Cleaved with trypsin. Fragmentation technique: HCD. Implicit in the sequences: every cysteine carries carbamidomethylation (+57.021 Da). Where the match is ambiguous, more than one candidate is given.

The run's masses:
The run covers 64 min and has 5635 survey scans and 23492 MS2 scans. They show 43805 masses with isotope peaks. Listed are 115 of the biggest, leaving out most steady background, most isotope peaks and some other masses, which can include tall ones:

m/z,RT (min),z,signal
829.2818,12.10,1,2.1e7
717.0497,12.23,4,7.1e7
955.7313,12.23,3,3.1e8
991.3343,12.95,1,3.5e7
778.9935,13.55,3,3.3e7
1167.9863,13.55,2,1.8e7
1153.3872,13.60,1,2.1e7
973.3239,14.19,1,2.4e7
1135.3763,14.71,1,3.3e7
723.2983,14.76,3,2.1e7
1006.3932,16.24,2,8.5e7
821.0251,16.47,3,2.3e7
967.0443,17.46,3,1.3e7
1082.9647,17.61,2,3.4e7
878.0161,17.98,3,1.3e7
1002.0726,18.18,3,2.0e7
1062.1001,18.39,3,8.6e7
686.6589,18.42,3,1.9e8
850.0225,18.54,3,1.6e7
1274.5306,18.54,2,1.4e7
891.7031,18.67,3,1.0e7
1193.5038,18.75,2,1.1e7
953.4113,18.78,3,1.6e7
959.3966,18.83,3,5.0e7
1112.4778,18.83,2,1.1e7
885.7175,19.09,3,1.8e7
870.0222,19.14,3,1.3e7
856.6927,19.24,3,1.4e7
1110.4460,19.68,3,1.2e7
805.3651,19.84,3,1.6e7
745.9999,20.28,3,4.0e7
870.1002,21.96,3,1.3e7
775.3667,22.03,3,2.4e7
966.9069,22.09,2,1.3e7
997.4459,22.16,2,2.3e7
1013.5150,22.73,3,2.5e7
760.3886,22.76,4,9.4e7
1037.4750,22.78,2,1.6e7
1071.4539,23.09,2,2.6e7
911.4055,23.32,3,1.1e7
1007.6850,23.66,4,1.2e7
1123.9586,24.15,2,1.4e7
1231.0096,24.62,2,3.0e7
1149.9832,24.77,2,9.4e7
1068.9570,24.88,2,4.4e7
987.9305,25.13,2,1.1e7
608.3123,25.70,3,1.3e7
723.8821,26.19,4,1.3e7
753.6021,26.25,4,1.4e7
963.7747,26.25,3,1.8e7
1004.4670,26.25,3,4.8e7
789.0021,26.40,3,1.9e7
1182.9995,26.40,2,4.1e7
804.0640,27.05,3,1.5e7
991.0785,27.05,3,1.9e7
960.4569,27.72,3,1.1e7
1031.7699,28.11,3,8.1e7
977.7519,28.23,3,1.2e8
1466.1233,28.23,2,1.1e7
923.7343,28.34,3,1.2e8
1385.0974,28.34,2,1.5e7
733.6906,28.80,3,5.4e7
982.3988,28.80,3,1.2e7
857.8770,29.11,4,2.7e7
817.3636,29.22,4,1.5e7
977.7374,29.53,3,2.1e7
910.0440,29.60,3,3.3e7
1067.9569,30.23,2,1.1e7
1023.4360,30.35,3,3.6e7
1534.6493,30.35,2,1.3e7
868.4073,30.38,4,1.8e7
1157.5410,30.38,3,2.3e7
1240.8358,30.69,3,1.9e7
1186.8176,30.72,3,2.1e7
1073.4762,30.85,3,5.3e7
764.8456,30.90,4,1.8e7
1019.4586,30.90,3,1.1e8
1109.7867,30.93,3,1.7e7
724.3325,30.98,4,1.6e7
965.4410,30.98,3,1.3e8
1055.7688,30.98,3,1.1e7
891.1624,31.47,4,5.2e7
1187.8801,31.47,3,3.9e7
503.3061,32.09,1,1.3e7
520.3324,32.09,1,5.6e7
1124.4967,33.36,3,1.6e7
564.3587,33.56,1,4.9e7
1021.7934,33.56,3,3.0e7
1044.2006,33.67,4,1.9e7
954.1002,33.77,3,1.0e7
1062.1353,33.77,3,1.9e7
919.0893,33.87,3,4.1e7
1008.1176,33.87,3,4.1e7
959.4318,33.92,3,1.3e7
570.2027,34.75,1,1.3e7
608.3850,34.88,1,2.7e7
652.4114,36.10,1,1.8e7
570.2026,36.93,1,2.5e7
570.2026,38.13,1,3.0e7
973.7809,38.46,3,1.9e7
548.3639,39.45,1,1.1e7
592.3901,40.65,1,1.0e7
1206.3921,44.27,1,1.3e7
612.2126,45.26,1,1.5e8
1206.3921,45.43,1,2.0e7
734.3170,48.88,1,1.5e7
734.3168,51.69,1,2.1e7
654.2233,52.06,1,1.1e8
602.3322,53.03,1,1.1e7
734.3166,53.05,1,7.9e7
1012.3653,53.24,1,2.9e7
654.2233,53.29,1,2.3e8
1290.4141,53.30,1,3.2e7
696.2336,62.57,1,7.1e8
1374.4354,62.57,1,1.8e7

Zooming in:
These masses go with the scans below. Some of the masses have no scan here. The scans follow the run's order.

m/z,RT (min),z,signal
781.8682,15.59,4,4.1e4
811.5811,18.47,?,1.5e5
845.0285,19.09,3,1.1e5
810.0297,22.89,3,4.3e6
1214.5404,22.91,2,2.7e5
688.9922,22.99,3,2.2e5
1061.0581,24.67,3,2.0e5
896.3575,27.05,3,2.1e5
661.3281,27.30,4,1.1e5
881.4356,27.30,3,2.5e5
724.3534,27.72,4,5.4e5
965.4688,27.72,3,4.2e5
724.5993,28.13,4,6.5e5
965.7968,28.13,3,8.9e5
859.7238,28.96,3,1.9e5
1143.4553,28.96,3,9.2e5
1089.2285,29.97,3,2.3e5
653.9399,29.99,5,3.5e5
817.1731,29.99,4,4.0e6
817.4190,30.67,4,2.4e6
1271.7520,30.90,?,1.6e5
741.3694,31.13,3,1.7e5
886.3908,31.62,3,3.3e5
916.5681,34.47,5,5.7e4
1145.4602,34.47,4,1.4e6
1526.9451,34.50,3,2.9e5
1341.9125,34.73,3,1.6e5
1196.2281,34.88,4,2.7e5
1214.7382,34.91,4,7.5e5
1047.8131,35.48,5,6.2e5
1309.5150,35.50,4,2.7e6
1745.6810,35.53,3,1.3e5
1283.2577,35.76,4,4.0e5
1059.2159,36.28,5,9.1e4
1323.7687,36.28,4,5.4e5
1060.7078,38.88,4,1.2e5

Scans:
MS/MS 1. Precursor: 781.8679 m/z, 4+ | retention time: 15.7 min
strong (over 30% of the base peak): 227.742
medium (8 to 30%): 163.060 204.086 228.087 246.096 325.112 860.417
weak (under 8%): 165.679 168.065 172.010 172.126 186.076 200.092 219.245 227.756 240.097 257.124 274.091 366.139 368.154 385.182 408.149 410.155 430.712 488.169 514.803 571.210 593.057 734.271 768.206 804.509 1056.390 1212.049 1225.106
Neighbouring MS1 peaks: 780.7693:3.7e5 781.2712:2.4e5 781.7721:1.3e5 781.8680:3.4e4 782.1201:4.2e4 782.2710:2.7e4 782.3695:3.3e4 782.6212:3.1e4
Best match: QQQQQQQQQQQQQSQQQQPQSSQGTR 0.60
Peak annotations:
b(2)-17	240.097
b(2)	257.124
b(3)-17	368.154
b(3)	385.182
y(8)(2+)	430.712
y(8)	860.417

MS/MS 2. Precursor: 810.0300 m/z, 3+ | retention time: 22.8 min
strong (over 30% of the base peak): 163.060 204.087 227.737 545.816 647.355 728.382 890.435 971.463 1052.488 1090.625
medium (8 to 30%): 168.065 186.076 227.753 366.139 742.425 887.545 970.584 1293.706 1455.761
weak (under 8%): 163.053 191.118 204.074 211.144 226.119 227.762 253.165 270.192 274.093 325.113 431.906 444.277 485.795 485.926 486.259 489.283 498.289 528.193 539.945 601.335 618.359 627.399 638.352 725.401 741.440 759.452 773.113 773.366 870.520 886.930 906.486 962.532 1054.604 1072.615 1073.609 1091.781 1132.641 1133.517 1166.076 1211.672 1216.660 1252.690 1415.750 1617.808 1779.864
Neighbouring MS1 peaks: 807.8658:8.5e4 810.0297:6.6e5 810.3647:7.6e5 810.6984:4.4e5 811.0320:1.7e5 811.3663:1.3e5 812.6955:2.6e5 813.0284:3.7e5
Best match: LRPLFN(HexNAc2Hex7)K 0.90
Peak annotations:
HexNAc-2H2O	168.065
HexNAc-H2O	186.076
HexNAc	204.087
int. PL	211.144
b(2)-17	253.165
b(2)	270.192
HexHexNAc	366.139
Y2(3+)	431.906
Y0(2+)	444.277
Y3(3+)	485.926
Hex2HexNAc	528.193
Y4(3+)	539.945
Y1(2+)	545.816
y(5)-17	601.335
y(5)	618.359
b(5)	627.399
Y2(2+)	647.355
Y3(2+)	728.382
b(6)	741.440
Y0	887.545
Y5(2+)	890.435
Y1	1090.625
Y2	1293.706
Y3	1455.761
Y4	1617.808
Y5	1779.864

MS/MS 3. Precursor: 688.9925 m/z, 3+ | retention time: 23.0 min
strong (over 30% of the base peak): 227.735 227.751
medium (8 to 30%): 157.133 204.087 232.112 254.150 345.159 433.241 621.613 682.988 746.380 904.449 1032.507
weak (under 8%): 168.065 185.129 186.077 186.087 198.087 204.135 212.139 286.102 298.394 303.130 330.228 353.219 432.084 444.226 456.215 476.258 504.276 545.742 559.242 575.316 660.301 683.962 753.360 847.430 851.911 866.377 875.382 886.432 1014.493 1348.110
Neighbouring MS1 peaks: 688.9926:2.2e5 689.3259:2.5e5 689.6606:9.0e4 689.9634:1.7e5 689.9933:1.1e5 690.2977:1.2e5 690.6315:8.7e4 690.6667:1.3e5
Best match: ALCVSESQSAGAGTGNAATQGK 0.99
Peak annotations:
a(2)	157.133
b(2)	185.129
int. GAG	186.087
y(2)	204.135
int. SQS	303.130
b(3)	345.159
y(4)	433.241
b(4)	444.226
y(5)	504.276
y(6)	575.316
b(6)	660.301
p-18(3+)	682.988
y(8)	746.380
y(9)	847.430
y(19)-18(2+)	851.911
y(10)-18	886.432
y(10)	904.449
y(12)-18	1014.493
y(12)	1032.507

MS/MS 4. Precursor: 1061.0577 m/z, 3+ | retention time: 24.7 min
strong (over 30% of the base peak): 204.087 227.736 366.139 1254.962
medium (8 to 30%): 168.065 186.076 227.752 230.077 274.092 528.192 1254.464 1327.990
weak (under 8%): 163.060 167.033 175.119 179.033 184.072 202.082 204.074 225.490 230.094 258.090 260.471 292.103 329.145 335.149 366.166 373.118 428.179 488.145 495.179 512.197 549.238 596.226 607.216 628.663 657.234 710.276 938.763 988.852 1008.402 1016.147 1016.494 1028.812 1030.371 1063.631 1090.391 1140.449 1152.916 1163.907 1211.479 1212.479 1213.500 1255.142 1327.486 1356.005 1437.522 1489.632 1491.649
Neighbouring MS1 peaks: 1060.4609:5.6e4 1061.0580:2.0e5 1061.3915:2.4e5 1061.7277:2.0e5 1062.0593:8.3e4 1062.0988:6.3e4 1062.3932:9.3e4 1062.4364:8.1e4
Best match: NDVPCDDFSSCPSNNTCCR, glycosylated (about 876 Da of glycan, composition uncertain) 0.90
Peak annotations:
HexNAc-2H2O	168.065
y(1)	175.119
HexNAc-H2O	186.076
a(2)	202.082
HexNAc	204.087
b(2)	230.077
int. PC-28	230.094
int. PC	258.090
b(3)	329.145
y(2)	335.149
HexHexNAc	366.139
int. PCD	373.118
int. PCDD	488.145
y(3)	495.179
HexHexNAcFuc	512.197
Hex2HexNAc	528.192
y(4)	596.226
y(5)	710.276
y(16)(2+)	988.852
y(8)	1008.402
Y0(2+)	1152.916
Y1(2+)	1254.464
Y1(2+) 13C	1254.962
Y1+Fuc(2+)	1327.486
Y2(2+)	1356.005

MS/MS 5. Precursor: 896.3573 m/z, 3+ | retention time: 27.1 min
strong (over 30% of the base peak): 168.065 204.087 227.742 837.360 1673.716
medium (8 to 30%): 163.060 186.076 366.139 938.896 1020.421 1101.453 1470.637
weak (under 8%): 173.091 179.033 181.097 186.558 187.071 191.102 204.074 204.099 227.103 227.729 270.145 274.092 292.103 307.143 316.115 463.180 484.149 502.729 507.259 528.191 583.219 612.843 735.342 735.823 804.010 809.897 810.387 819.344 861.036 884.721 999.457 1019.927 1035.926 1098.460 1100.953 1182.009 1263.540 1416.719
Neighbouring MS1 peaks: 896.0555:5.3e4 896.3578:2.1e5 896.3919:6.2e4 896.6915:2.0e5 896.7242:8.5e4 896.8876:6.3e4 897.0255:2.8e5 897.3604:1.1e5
Best match: ADEFLCNNSLCK plus an N-glycan near 1216 Da; its composition is open 0.90
Peak annotations:
HexNAc-2H2O	168.065
HexNAc-H2O	186.076
b(2)	187.071
HexNAc	204.087
y(2)	307.143
b(3)	316.115
HexHexNAc	366.139
b(4)	463.180
y(4)	507.259
Hex2HexNAc	528.191
y(6)	735.342
Y0(2+)	735.823
Y1(2+)	837.360
Y2(2+)	938.896
Y3(2+)	1019.927
Y3(2+) 13C	1020.421
Y4(2+)	1100.953
Y4(2+) 13C	1101.453
Y0	1470.637
Y1	1673.716

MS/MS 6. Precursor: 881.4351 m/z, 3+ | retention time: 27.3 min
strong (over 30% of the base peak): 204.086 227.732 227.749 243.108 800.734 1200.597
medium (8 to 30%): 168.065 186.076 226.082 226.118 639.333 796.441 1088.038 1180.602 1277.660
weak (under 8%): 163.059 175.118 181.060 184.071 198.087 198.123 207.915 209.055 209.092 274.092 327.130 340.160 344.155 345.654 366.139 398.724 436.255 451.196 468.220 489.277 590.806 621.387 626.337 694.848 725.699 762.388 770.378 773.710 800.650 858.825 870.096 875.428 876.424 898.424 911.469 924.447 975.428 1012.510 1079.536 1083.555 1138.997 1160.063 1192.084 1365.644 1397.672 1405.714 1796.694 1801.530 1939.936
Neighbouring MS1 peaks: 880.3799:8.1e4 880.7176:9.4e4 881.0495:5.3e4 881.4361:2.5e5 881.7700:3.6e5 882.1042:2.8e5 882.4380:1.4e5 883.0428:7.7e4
Best match: NQPQPLTNQSEQPPATDGLHSNLR 0.99
Peak annotations:
y(1)	175.118
int. QP-28	198.123
b(2)-17	226.082
int. QP	226.118
b(2)	243.108
b(3)	340.160
int. TNQ	344.155
y(7)(2+)	398.724
int. PQPL	436.255
b(4)-17	451.196
b(4)	468.220
y(4)	489.277
y(11)(2+)	590.806
y(5)	626.337
y(12)(2+)	639.333
y(13)-17(2+)	694.848
y(7)	796.441
y(22)(3+)	800.734
y(16)(2+)	875.428
b(8)-17	876.424
y(8)	911.469
y(9)	1012.510
y(20)-17(2+)	1079.536
y(10)	1083.555
y(20)(2+)	1088.038
y(11)	1180.602
y(22)-17(2+)	1192.084
y(22)(2+)	1200.597
y(12)	1277.660
b(12)	1365.644
y(13)	1405.714

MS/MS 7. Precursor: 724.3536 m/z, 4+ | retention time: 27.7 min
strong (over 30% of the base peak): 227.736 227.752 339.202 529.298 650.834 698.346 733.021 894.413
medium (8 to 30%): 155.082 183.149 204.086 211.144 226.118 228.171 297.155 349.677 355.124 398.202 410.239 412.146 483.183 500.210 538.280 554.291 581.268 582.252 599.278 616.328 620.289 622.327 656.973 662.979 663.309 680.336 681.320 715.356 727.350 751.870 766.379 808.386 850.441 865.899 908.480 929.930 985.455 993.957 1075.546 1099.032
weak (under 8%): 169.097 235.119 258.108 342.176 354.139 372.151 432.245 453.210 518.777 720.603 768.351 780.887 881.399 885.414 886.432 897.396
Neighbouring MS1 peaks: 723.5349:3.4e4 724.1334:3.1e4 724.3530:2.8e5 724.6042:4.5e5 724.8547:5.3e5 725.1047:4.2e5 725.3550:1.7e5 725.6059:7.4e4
Best match: QENGAVVPLQAGDGEEGPAPQPHSPPSTK 0.99
Peak annotations:
int. GP	155.082
int. PA	169.097
int. PL-28	183.149
int. PL	211.144
int. PQ	226.118
int. PH	235.119
b(2)	258.108
int. APQ	297.155
int. PLQ	339.202
int. NGAV	342.176
b(3)-18	354.139
b(3)-17	355.124
b(3)	372.151
int. PLQA	410.239
b(4)-17	412.146
y(4)	432.245
b(5)-17	483.183
b(5)	500.210
y(5)	529.298
y(10)(2+)	538.280
b(6)-18	581.268
b(6)-17	582.252
b(6)	599.278
y(6)	616.328
y(19)(3+)	620.289
y(12)(2+)	622.327
y(13)(2+)	650.834
y(20)(3+)	662.979
y(20)(3+) 13C	663.309
b(7)-18	680.336
b(7)-17	681.320
b(7)	698.346
y(14)(2+)	715.356
y(22)(3+)	733.021
y(16)(2+)	808.386
y(8)	850.441
y(17)(2+)	865.899
y(18)-18(2+)	885.414
y(18)(2+)	894.413
b(9)	908.480
y(19)(2+)	929.930
y(20)-17(2+)	985.455
y(20)(2+)	993.957
y(10)	1075.546
y(22)(2+)	1099.032

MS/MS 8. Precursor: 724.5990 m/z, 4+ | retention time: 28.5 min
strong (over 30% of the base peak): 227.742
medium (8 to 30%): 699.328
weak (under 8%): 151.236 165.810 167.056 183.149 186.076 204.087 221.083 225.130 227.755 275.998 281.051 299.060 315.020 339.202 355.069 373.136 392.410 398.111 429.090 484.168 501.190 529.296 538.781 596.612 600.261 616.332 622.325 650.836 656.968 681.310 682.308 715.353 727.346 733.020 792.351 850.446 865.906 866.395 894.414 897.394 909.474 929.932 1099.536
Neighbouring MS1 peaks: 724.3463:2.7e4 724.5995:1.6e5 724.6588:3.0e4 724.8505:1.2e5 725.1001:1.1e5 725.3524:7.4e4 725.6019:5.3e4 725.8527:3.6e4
Against scan 7, the neutral mass is about 0.98 Da heavier. Shared peaks include that scan's y(8), y(12)(2+), y(13)(2+), y(14)(2+), y(17)(2+), y(18)(2+), y(19)(2+) and y(22)(3+). Shifted by that mass: scan 7's b(3) to 373.136, b(5) to 501.190, b(6) to 600.261, b(7) to 699.328, b(9) to 909.474.
Best match: QEN(deam)GAVVPLQAGDGEEGPAPQPHSPPSTK 0.99
Peak annotations:
int. PLQ	339.202
b(3)	373.136
b(5)-17	484.168
b(5)	501.190
y(5)	529.296
y(18)(3+)	596.612
b(6)	600.261
y(6)	616.332
y(12)(2+)	622.325
y(13)(2+)	650.836
b(7)-18	681.310
b(7)-17	682.308
b(7)	699.328
y(14)(2+)	715.353
y(22)(3+)	733.020
y(8)	850.446
y(17)(2+)	865.906
y(18)(2+)	894.414
b(9)	909.474
y(19)(2+)	929.932

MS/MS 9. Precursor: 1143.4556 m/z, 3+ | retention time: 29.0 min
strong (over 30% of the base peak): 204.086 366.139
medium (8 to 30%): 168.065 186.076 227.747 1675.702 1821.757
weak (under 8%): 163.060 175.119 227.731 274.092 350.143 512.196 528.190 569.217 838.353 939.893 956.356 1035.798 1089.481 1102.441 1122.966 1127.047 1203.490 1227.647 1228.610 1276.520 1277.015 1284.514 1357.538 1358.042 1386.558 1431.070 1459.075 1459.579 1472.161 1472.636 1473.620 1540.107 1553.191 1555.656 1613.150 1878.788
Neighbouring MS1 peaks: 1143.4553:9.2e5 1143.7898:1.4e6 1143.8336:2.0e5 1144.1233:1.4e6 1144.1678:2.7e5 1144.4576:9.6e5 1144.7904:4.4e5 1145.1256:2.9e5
Best match: unidentified

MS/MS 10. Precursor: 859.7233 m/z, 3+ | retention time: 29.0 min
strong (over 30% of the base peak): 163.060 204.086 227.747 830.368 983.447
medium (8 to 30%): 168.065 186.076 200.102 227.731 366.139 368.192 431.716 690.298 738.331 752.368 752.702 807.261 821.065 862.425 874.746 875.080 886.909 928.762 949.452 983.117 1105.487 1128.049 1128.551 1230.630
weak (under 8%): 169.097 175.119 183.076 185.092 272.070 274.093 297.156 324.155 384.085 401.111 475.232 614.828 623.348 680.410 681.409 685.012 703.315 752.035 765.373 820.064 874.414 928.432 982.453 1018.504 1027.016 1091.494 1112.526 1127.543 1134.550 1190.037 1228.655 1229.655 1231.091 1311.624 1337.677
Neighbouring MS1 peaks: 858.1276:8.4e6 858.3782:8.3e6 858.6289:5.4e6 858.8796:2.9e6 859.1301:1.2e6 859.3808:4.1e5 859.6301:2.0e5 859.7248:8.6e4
Best match: AQPAPPELNSESEDYSPSSSETVR 0.90
Peak annotations:
y(1)	175.119
b(2)-17	183.076
b(2)	200.102
b(3)	297.156
int. PPE	324.155
b(4)	368.192
y(8)(2+)	431.716
y(9)(2+)	475.232
y(7)	765.373
y(8)	862.425
y(9)	949.452
y(20)(2+)	1105.487
y(10)	1112.526
b(11)	1134.550

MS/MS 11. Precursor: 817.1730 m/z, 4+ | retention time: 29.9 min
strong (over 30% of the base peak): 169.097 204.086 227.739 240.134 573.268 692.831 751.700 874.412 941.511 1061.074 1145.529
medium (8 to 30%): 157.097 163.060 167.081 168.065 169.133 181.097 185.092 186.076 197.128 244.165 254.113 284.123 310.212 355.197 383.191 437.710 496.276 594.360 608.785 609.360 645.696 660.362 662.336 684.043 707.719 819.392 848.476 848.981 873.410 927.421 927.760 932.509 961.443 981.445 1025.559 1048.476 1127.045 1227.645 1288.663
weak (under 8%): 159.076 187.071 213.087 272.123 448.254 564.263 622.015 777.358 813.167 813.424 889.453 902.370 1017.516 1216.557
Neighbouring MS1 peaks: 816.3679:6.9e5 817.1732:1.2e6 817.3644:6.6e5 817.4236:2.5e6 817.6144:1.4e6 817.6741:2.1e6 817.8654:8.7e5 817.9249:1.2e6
Best match: ADPVLLNNHSNLKPAPTVPAAPSSPDTTSEPK 0.99
Peak annotations:
int. PS-28	157.097
a(2)	159.076
int. PS-18	167.081
int. PA	169.097
int. PV-28	169.133
int. PS	185.092
b(2)	187.071
int. PV	197.128
int. DP	213.087
int. PAA	240.134
y(2)	244.165
int. PSS-18	254.113
int. PSS	272.123
b(3)	284.123
int. PVL	310.212
y(3)-18	355.197
b(4)	383.191
y(8)(2+)	437.710
b(5)	496.276
y(11)-18(2+)	564.263
y(11)(2+)	573.268
y(12)(2+)	608.785
b(6)	609.360
b(19)(3+)	660.362
y(6)	662.336
b(20)(3+)	684.043
y(14)(2+)	692.831
b(21)(3+)	707.719
y(7)	777.358
y(8)	874.412
b(18)-18(2+)	932.509
b(18)(2+)	941.511
y(9)	961.443
b(20)(2+)	1025.559
y(10)	1048.476
b(21)(2+)	1061.074
y(11)	1145.529
y(12)	1216.557
b(12)	1288.663

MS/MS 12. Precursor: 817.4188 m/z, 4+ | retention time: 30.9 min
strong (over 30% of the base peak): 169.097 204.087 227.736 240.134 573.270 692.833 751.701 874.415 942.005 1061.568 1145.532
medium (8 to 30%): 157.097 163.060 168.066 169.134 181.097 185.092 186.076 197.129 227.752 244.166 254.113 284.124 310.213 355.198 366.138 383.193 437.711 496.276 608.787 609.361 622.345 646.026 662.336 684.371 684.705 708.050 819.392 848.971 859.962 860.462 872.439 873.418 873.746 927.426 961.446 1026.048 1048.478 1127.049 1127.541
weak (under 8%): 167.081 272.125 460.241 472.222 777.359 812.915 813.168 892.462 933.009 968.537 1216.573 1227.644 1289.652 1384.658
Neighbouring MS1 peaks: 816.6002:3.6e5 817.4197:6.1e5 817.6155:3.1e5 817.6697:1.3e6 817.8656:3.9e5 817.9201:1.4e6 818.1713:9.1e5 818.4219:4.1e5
Best match: ADPVLLNN(deam)HSNLKPAPTVPAAPSSPDTTSEPK 0.35; alternatively ADPVLLN(deam)NHSNLKPAPTVPAAPSSPDTTSEPK 0.30; alternatively ADPVLLNNHSN(deam)LKPAPTVPAAPSSPDTTSEPK 0.25
Peak annotations (top candidate):
int. PS-28	157.097
int. PS-18	167.081
int. PA	169.097
int. PV-28	169.134
int. PS	185.092
int. PV	197.129
int. PAA	240.134
y(2)	244.166
int. PSS-18	254.113
int. PSS	272.125
b(3)	284.124
int. PVL	310.213
y(3)-18	355.198
b(4)	383.193
y(8)(2+)	437.711
y(4)	460.241
y(9)-18(2+)	472.222
b(5)	496.276
y(11)(2+)	573.270
y(12)(2+)	608.787
b(6)	609.361
y(6)	662.336
b(20)(3+)	684.371
b(20)(3+) 13C	684.705
y(14)(2+)	692.833
b(21)(3+)	708.050
y(7)	777.359
p-18(4+)	812.915
p-17(4+)	813.168
y(8)	874.415
b(18)(2+)	942.005
y(9)	961.446
b(20)(2+)	1026.048
y(10)	1048.478
b(21)(2+)	1061.568
y(11)	1145.532
y(12)	1216.573
b(12)	1289.652
y(14)	1384.658

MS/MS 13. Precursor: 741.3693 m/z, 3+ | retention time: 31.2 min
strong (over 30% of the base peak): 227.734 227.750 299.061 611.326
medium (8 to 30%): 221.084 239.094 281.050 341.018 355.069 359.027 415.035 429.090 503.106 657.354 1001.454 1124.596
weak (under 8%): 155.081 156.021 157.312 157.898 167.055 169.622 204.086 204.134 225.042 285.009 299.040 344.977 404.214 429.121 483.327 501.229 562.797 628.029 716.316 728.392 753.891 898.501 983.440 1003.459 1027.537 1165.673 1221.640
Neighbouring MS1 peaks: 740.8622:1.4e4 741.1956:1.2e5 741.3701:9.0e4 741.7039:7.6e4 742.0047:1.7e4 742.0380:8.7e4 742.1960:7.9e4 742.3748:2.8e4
Best match: SQGGGESISPTPPEGLAPGVEAGK 0.90
Peak annotations:
y(2)	204.134
y(4)	404.214
y(12)(2+)	562.797
y(13)(2+)	611.326
y(7)	657.354
b(8)	716.316
y(8)	728.392
y(16)(2+)	753.891
y(10)	898.501
b(11)-18	983.440
b(11)	1001.454
y(11)	1027.537
y(12)	1124.596
y(13)	1221.640

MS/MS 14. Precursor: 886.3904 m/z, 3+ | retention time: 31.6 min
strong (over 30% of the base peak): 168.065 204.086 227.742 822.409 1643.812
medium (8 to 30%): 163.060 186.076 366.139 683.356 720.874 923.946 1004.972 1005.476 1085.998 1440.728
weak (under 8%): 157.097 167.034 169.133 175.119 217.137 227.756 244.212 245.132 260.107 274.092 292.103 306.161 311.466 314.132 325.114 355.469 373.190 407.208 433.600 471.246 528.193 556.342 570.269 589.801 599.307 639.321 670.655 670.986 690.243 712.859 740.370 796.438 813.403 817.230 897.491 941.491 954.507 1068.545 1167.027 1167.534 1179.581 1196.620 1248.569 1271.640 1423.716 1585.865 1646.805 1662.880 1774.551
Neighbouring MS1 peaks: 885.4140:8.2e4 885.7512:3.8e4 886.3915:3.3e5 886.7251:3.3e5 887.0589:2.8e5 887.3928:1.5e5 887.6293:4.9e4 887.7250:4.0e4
Best match: IMQNGTILYTMR carrying about 1216 Da of N-glycan of unsettled composition 0.90
Peak annotations:
HexNAc-2H2O	168.065
y(1)	175.119
HexNAc-H2O	186.076
HexNAc	204.086
a(2)	217.137
b(2)	245.132
int. MQ	260.107
y(2)	306.161
HexHexNAc	366.139
b(3)	373.190
y(3)	407.208
Hex2HexNAc	528.193
y(4)	570.269
y(10)-18(2+)	589.801
y(5)	683.356
Y0(2+)	720.874
b(7)-18	740.370
y(6)	796.438
Y1(2+)	822.409
y(7)	897.491
Y2(2+)	923.946
y(8)	954.507
Y3(2+)	1004.972
Y3(2+) 13C	1005.476
y(9)	1068.545
Y4(2+)	1085.998
Y5(2+)	1167.027
Y5(2+) 13C	1167.534
y(10)-17	1179.581
y(10)	1196.620
Y0	1440.728
Y1	1643.812

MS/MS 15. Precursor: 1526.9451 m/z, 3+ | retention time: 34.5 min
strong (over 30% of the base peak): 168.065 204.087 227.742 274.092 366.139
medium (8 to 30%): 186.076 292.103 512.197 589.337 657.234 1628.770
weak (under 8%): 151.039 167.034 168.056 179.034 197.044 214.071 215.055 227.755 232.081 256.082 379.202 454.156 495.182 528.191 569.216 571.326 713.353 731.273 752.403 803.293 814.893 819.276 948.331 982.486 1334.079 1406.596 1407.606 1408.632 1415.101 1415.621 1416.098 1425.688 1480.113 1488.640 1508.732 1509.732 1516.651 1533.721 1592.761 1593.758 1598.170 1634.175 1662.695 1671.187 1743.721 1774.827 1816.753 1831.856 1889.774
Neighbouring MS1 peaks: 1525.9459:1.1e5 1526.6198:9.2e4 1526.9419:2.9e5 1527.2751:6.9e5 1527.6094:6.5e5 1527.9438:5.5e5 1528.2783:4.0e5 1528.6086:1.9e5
Best match: NESLETYPLTMK, glycosylated (about 3153 Da of glycan, composition uncertain) 0.90
Peak annotations:
HexNAc-2H2O	168.065
HexNAc-H2O	186.076
HexNAc	204.087
NeuAc-H2O	274.092
NeuAc	292.103
HexHexNAc	366.139
y(3)	379.202
HexHexNAcFuc	512.197
Hex2HexNAc	528.191
y(5)-18	571.326
y(5)	589.337
HexHexNAcNeuAc	657.234
Y0(2+)	713.353
y(6)	752.403
Y1(2+)	814.893
y(8)	982.486
Y0	1425.688
Y1	1628.770
Y1+Fuc	1774.827
Y2	1831.856

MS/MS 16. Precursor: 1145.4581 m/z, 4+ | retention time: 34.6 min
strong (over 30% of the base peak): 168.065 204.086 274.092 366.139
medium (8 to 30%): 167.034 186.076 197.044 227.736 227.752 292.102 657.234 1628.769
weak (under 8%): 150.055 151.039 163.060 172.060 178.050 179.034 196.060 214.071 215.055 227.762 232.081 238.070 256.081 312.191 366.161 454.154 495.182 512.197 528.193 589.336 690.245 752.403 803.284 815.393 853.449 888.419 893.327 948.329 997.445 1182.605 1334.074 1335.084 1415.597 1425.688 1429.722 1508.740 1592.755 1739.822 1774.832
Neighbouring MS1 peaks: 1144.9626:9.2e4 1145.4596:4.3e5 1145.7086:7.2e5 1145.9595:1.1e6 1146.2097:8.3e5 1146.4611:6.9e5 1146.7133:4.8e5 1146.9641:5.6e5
Best match: NESLETYPLTMK plus an N-glycan near 3153 Da; its composition is open 0.90
Peak annotations:
HexNAc-2H2O	168.065
HexNAc-H2O	186.076
HexNAc	204.086
NeuAc-H2O	274.092
NeuAc	292.102
int. PLT	312.191
HexHexNAc	366.139
HexHexNAcFuc	512.197
Hex2HexNAc	528.193
y(5)	589.336
HexHexNAcNeuAc	657.234
y(6)	752.403
y(7)	853.449
Y3(2+)	997.445
y(10)	1182.605
Y0	1425.688
Y1	1628.769
Y1+Fuc	1774.832

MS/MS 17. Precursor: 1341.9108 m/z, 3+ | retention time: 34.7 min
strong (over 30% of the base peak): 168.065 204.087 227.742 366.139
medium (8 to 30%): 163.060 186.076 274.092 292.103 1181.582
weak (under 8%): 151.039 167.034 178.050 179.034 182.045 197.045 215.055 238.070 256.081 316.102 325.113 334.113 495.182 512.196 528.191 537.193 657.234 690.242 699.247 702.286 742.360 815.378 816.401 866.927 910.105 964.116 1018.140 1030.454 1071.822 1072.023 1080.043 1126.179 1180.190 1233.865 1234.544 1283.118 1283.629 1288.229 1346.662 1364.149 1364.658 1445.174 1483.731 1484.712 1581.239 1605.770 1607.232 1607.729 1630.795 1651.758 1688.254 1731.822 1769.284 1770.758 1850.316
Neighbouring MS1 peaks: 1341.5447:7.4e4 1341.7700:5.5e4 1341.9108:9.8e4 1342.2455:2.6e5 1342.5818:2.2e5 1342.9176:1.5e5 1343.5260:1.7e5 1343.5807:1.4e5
Best match: LTNVTFPTGVVTNLHGDMDK with an N-glycan of about 1865 Da, composition not settled 0.90
Peak annotations:
HexNAc-2H2O	168.065
HexNAc-H2O	186.076
HexNAc	204.087
HexHexNAc	366.139
Hex2HexNAc	528.191
y(6)	702.286
y(14)(2+)	742.360
y(7)	815.378
y(9)	1030.454
Y0(2+)	1080.043
Y1(2+)	1181.582
Y2(2+)	1283.118
Y2(2+) 13C	1283.629
Y3(2+)	1364.149
Y3(2+) 13C	1364.658
Y4(2+)	1445.174
y(14)	1483.731
y(15)	1630.795
y(16)	1731.822

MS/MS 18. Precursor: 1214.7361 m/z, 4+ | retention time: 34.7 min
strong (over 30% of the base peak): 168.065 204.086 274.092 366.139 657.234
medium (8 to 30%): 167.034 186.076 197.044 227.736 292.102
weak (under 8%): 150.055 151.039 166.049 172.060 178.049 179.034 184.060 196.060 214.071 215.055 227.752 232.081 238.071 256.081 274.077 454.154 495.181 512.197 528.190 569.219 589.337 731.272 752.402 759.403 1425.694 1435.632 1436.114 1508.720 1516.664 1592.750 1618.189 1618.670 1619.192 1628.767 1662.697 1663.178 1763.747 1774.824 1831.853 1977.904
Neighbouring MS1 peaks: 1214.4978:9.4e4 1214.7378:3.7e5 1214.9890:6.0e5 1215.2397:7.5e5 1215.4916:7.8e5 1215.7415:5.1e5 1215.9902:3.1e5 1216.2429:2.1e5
Best match: none found

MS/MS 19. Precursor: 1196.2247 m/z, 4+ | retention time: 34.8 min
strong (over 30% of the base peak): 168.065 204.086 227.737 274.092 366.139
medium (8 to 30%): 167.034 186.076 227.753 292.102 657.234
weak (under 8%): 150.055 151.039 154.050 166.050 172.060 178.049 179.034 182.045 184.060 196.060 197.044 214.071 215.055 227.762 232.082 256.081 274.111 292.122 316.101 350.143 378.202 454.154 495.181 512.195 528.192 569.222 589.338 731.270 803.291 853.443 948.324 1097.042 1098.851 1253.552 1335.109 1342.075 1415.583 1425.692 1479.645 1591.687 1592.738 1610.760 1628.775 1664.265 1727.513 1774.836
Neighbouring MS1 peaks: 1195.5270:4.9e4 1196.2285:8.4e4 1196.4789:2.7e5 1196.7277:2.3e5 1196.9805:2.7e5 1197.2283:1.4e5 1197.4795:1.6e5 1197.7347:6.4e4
Best match: unidentified

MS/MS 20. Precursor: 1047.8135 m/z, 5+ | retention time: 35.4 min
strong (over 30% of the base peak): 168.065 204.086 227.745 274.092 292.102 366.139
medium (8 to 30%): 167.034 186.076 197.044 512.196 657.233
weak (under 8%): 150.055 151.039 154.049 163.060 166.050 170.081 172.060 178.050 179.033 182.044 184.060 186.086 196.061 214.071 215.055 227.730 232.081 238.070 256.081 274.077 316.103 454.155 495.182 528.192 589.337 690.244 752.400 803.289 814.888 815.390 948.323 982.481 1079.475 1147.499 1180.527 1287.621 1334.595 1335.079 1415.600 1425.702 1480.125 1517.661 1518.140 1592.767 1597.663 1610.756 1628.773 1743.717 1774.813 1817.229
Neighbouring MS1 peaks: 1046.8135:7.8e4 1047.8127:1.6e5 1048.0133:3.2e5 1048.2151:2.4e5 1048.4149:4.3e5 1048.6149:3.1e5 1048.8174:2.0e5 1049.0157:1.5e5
Best match: NESLETYPLTMK plus an N-glycan near 3809 Da; its composition is open 0.90
Peak annotations:
HexNAc-2H2O	168.065
HexNAc-H2O	186.076
HexNAc	204.086
NeuAc-H2O	274.092
NeuAc	292.102
HexHexNAc	366.139
HexHexNAcFuc	512.196
Hex2HexNAc	528.192
y(5)	589.337
HexHexNAcNeuAc	657.233
y(6)	752.400
Y1(2+)	814.888
Y1(2+) 13C	815.390
y(8)	982.481
Y0	1425.702
Y1	1628.773
Y1+Fuc	1774.813

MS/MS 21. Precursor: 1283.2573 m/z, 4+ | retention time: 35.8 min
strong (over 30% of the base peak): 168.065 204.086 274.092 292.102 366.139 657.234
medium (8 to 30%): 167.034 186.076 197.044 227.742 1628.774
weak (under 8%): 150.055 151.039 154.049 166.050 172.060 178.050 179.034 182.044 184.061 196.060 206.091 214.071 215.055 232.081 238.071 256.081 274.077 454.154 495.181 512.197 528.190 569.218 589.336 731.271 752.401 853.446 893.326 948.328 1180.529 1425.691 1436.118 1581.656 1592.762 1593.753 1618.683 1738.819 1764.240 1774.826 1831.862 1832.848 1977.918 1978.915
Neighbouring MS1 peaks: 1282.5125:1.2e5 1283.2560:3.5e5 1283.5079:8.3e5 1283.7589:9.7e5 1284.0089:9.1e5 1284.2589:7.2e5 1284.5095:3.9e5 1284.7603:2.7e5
Best match: N(HexNAc7Hex6Fuc1NeuAc4)ESLETYPLTMK 0.90
Peak annotations:
HexNAc-2H2O	168.065
HexNAc-H2O	186.076
HexNAc	204.086
NeuAc-H2O	274.092
NeuAc	292.102
HexHexNAc	366.139
HexHexNAcFuc	512.197
Hex2HexNAc	528.190
y(5)	589.336
HexHexNAcNeuAc	657.234
y(6)	752.401
y(7)	853.446
Y0	1425.691
Y1	1628.774
Y1+Fuc	1774.826
Y2	1831.862
Y2+Fuc	1977.918
Y2+Fuc 13C	1978.915

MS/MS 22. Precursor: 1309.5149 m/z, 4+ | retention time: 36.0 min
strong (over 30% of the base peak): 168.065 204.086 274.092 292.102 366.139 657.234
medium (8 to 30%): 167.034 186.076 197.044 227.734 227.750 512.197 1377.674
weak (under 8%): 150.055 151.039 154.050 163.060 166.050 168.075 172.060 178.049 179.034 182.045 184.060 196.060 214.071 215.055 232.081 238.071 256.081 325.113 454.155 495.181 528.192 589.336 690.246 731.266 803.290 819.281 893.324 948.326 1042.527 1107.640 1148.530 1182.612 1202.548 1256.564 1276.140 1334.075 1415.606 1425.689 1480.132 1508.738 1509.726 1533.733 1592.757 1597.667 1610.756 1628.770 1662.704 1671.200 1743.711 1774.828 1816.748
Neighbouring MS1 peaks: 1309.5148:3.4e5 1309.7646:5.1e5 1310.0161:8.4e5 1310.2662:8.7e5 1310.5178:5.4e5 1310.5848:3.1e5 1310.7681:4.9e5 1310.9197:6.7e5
Best match: NESLETYPLTMK with an N-glycan of about 3809 Da, composition not settled 0.90
Peak annotations:
HexNAc-2H2O	168.065
HexNAc-H2O	186.076
HexNAc	204.086
NeuAc-H2O	274.092
NeuAc	292.102
HexHexNAc	366.139
HexHexNAcFuc	512.197
Hex2HexNAc	528.192
y(5)	589.336
HexHexNAcNeuAc	657.234
b(10)	1148.530
y(10)	1182.612
Y0	1425.689
Y1	1628.770
Y1+Fuc	1774.828

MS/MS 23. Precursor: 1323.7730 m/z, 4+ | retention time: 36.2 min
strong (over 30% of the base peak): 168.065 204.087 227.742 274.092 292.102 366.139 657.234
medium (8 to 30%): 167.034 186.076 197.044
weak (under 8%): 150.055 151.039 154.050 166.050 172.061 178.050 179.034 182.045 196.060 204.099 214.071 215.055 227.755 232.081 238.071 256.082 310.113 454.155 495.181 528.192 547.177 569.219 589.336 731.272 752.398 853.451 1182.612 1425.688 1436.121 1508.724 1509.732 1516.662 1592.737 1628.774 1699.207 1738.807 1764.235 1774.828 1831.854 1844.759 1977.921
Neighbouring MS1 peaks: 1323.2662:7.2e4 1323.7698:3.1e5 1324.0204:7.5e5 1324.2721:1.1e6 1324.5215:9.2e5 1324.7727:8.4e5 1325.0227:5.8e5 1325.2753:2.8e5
Best match: N(HexNAc7Hex7Fuc1NeuAc4)ESLETYPLTMK 0.90
Peak annotations:
HexNAc-2H2O	168.065
HexNAc-H2O	186.076
HexNAc	204.087
NeuAc-H2O	274.092
NeuAc	292.102
HexHexNAc	366.139
Hex2HexNAc	528.192
y(5)	589.336
HexHexNAcNeuAc	657.234
y(6)	752.398
y(7)	853.451
y(10)	1182.612
Y0	1425.688
Y1	1628.774
Y1+Fuc	1774.828
Y2	1831.854
Y2+Fuc	1977.921

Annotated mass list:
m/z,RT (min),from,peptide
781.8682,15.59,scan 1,QQQQQQQQQQQQQSQQQQPQSSQGTR (uncertain)
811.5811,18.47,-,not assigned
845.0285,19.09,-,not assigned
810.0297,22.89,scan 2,LRPLFN(HexNAc2Hex7)K
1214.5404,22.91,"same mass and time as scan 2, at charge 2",LRPLFN(HexNAc2Hex7)K
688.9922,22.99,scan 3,ALCVSESQSAGAGTGNAATQGK
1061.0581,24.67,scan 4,"NDVPCDDFSSCPSNNTCCR with an N-glycan of about 876 Da, composition not settled"
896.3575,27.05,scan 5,ADEFLCNNSLCK carrying about 1216 Da of N-glycan of unsettled composition
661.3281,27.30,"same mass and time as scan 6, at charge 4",NQPQPLTNQSEQPPATDGLHSNLR
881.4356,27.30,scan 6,NQPQPLTNQSEQPPATDGLHSNLR
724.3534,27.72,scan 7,QENGAVVPLQAGDGEEGPAPQPHSPPSTK
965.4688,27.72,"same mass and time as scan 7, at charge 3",QENGAVVPLQAGDGEEGPAPQPHSPPSTK
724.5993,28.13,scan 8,QEN(deam)GAVVPLQAGDGEEGPAPQPHSPPSTK
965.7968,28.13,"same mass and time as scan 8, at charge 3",QEN(deam)GAVVPLQAGDGEEGPAPQPHSPPSTK
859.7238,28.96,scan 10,AQPAPPELNSESEDYSPSSSETVR
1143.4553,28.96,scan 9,not assigned
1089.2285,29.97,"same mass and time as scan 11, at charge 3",ADPVLLNNHSNLKPAPTVPAAPSSPDTTSEPK
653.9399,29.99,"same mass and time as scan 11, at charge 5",ADPVLLNNHSNLKPAPTVPAAPSSPDTTSEPK
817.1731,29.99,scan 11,ADPVLLNNHSNLKPAPTVPAAPSSPDTTSEPK
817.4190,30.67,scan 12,ADPVLLNN(deam)HSNLKPAPTVPAAPSSPDTTSEPK (site uncertain)
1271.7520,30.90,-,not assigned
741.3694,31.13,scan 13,SQGGGESISPTPPEGLAPGVEAGK
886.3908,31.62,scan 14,"IMQNGTILYTMR, glycosylated (about 1216 Da of glycan, composition uncertain)"
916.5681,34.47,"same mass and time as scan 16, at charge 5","NESLETYPLTMK, glycosylated (about 3153 Da of glycan, composition uncertain)"
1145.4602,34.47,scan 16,"NESLETYPLTMK with an N-glycan of about 3153 Da, composition not settled"
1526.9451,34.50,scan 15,NESLETYPLTMK plus an N-glycan near 3153 Da; its composition is open
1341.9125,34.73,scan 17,LTNVTFPTGVVTNLHGDMDK plus an N-glycan near 1865 Da; its composition is open
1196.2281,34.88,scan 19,not assigned
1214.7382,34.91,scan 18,not assigned
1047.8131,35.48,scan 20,"NESLETYPLTMK with an N-glycan of about 3809 Da, composition not settled"
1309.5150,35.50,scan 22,"NESLETYPLTMK with an N-glycan of about 3809 Da, composition not settled"
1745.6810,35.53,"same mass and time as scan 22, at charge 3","NESLETYPLTMK, glycosylated (about 3809 Da of glycan, composition uncertain)"
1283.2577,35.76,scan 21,N(HexNAc7Hex6Fuc1NeuAc4)ESLETYPLTMK
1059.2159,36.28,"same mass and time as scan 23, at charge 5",N(HexNAc7Hex7Fuc1NeuAc4)ESLETYPLTMK
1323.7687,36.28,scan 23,N(HexNAc7Hex7Fuc1NeuAc4)ESLETYPLTMK
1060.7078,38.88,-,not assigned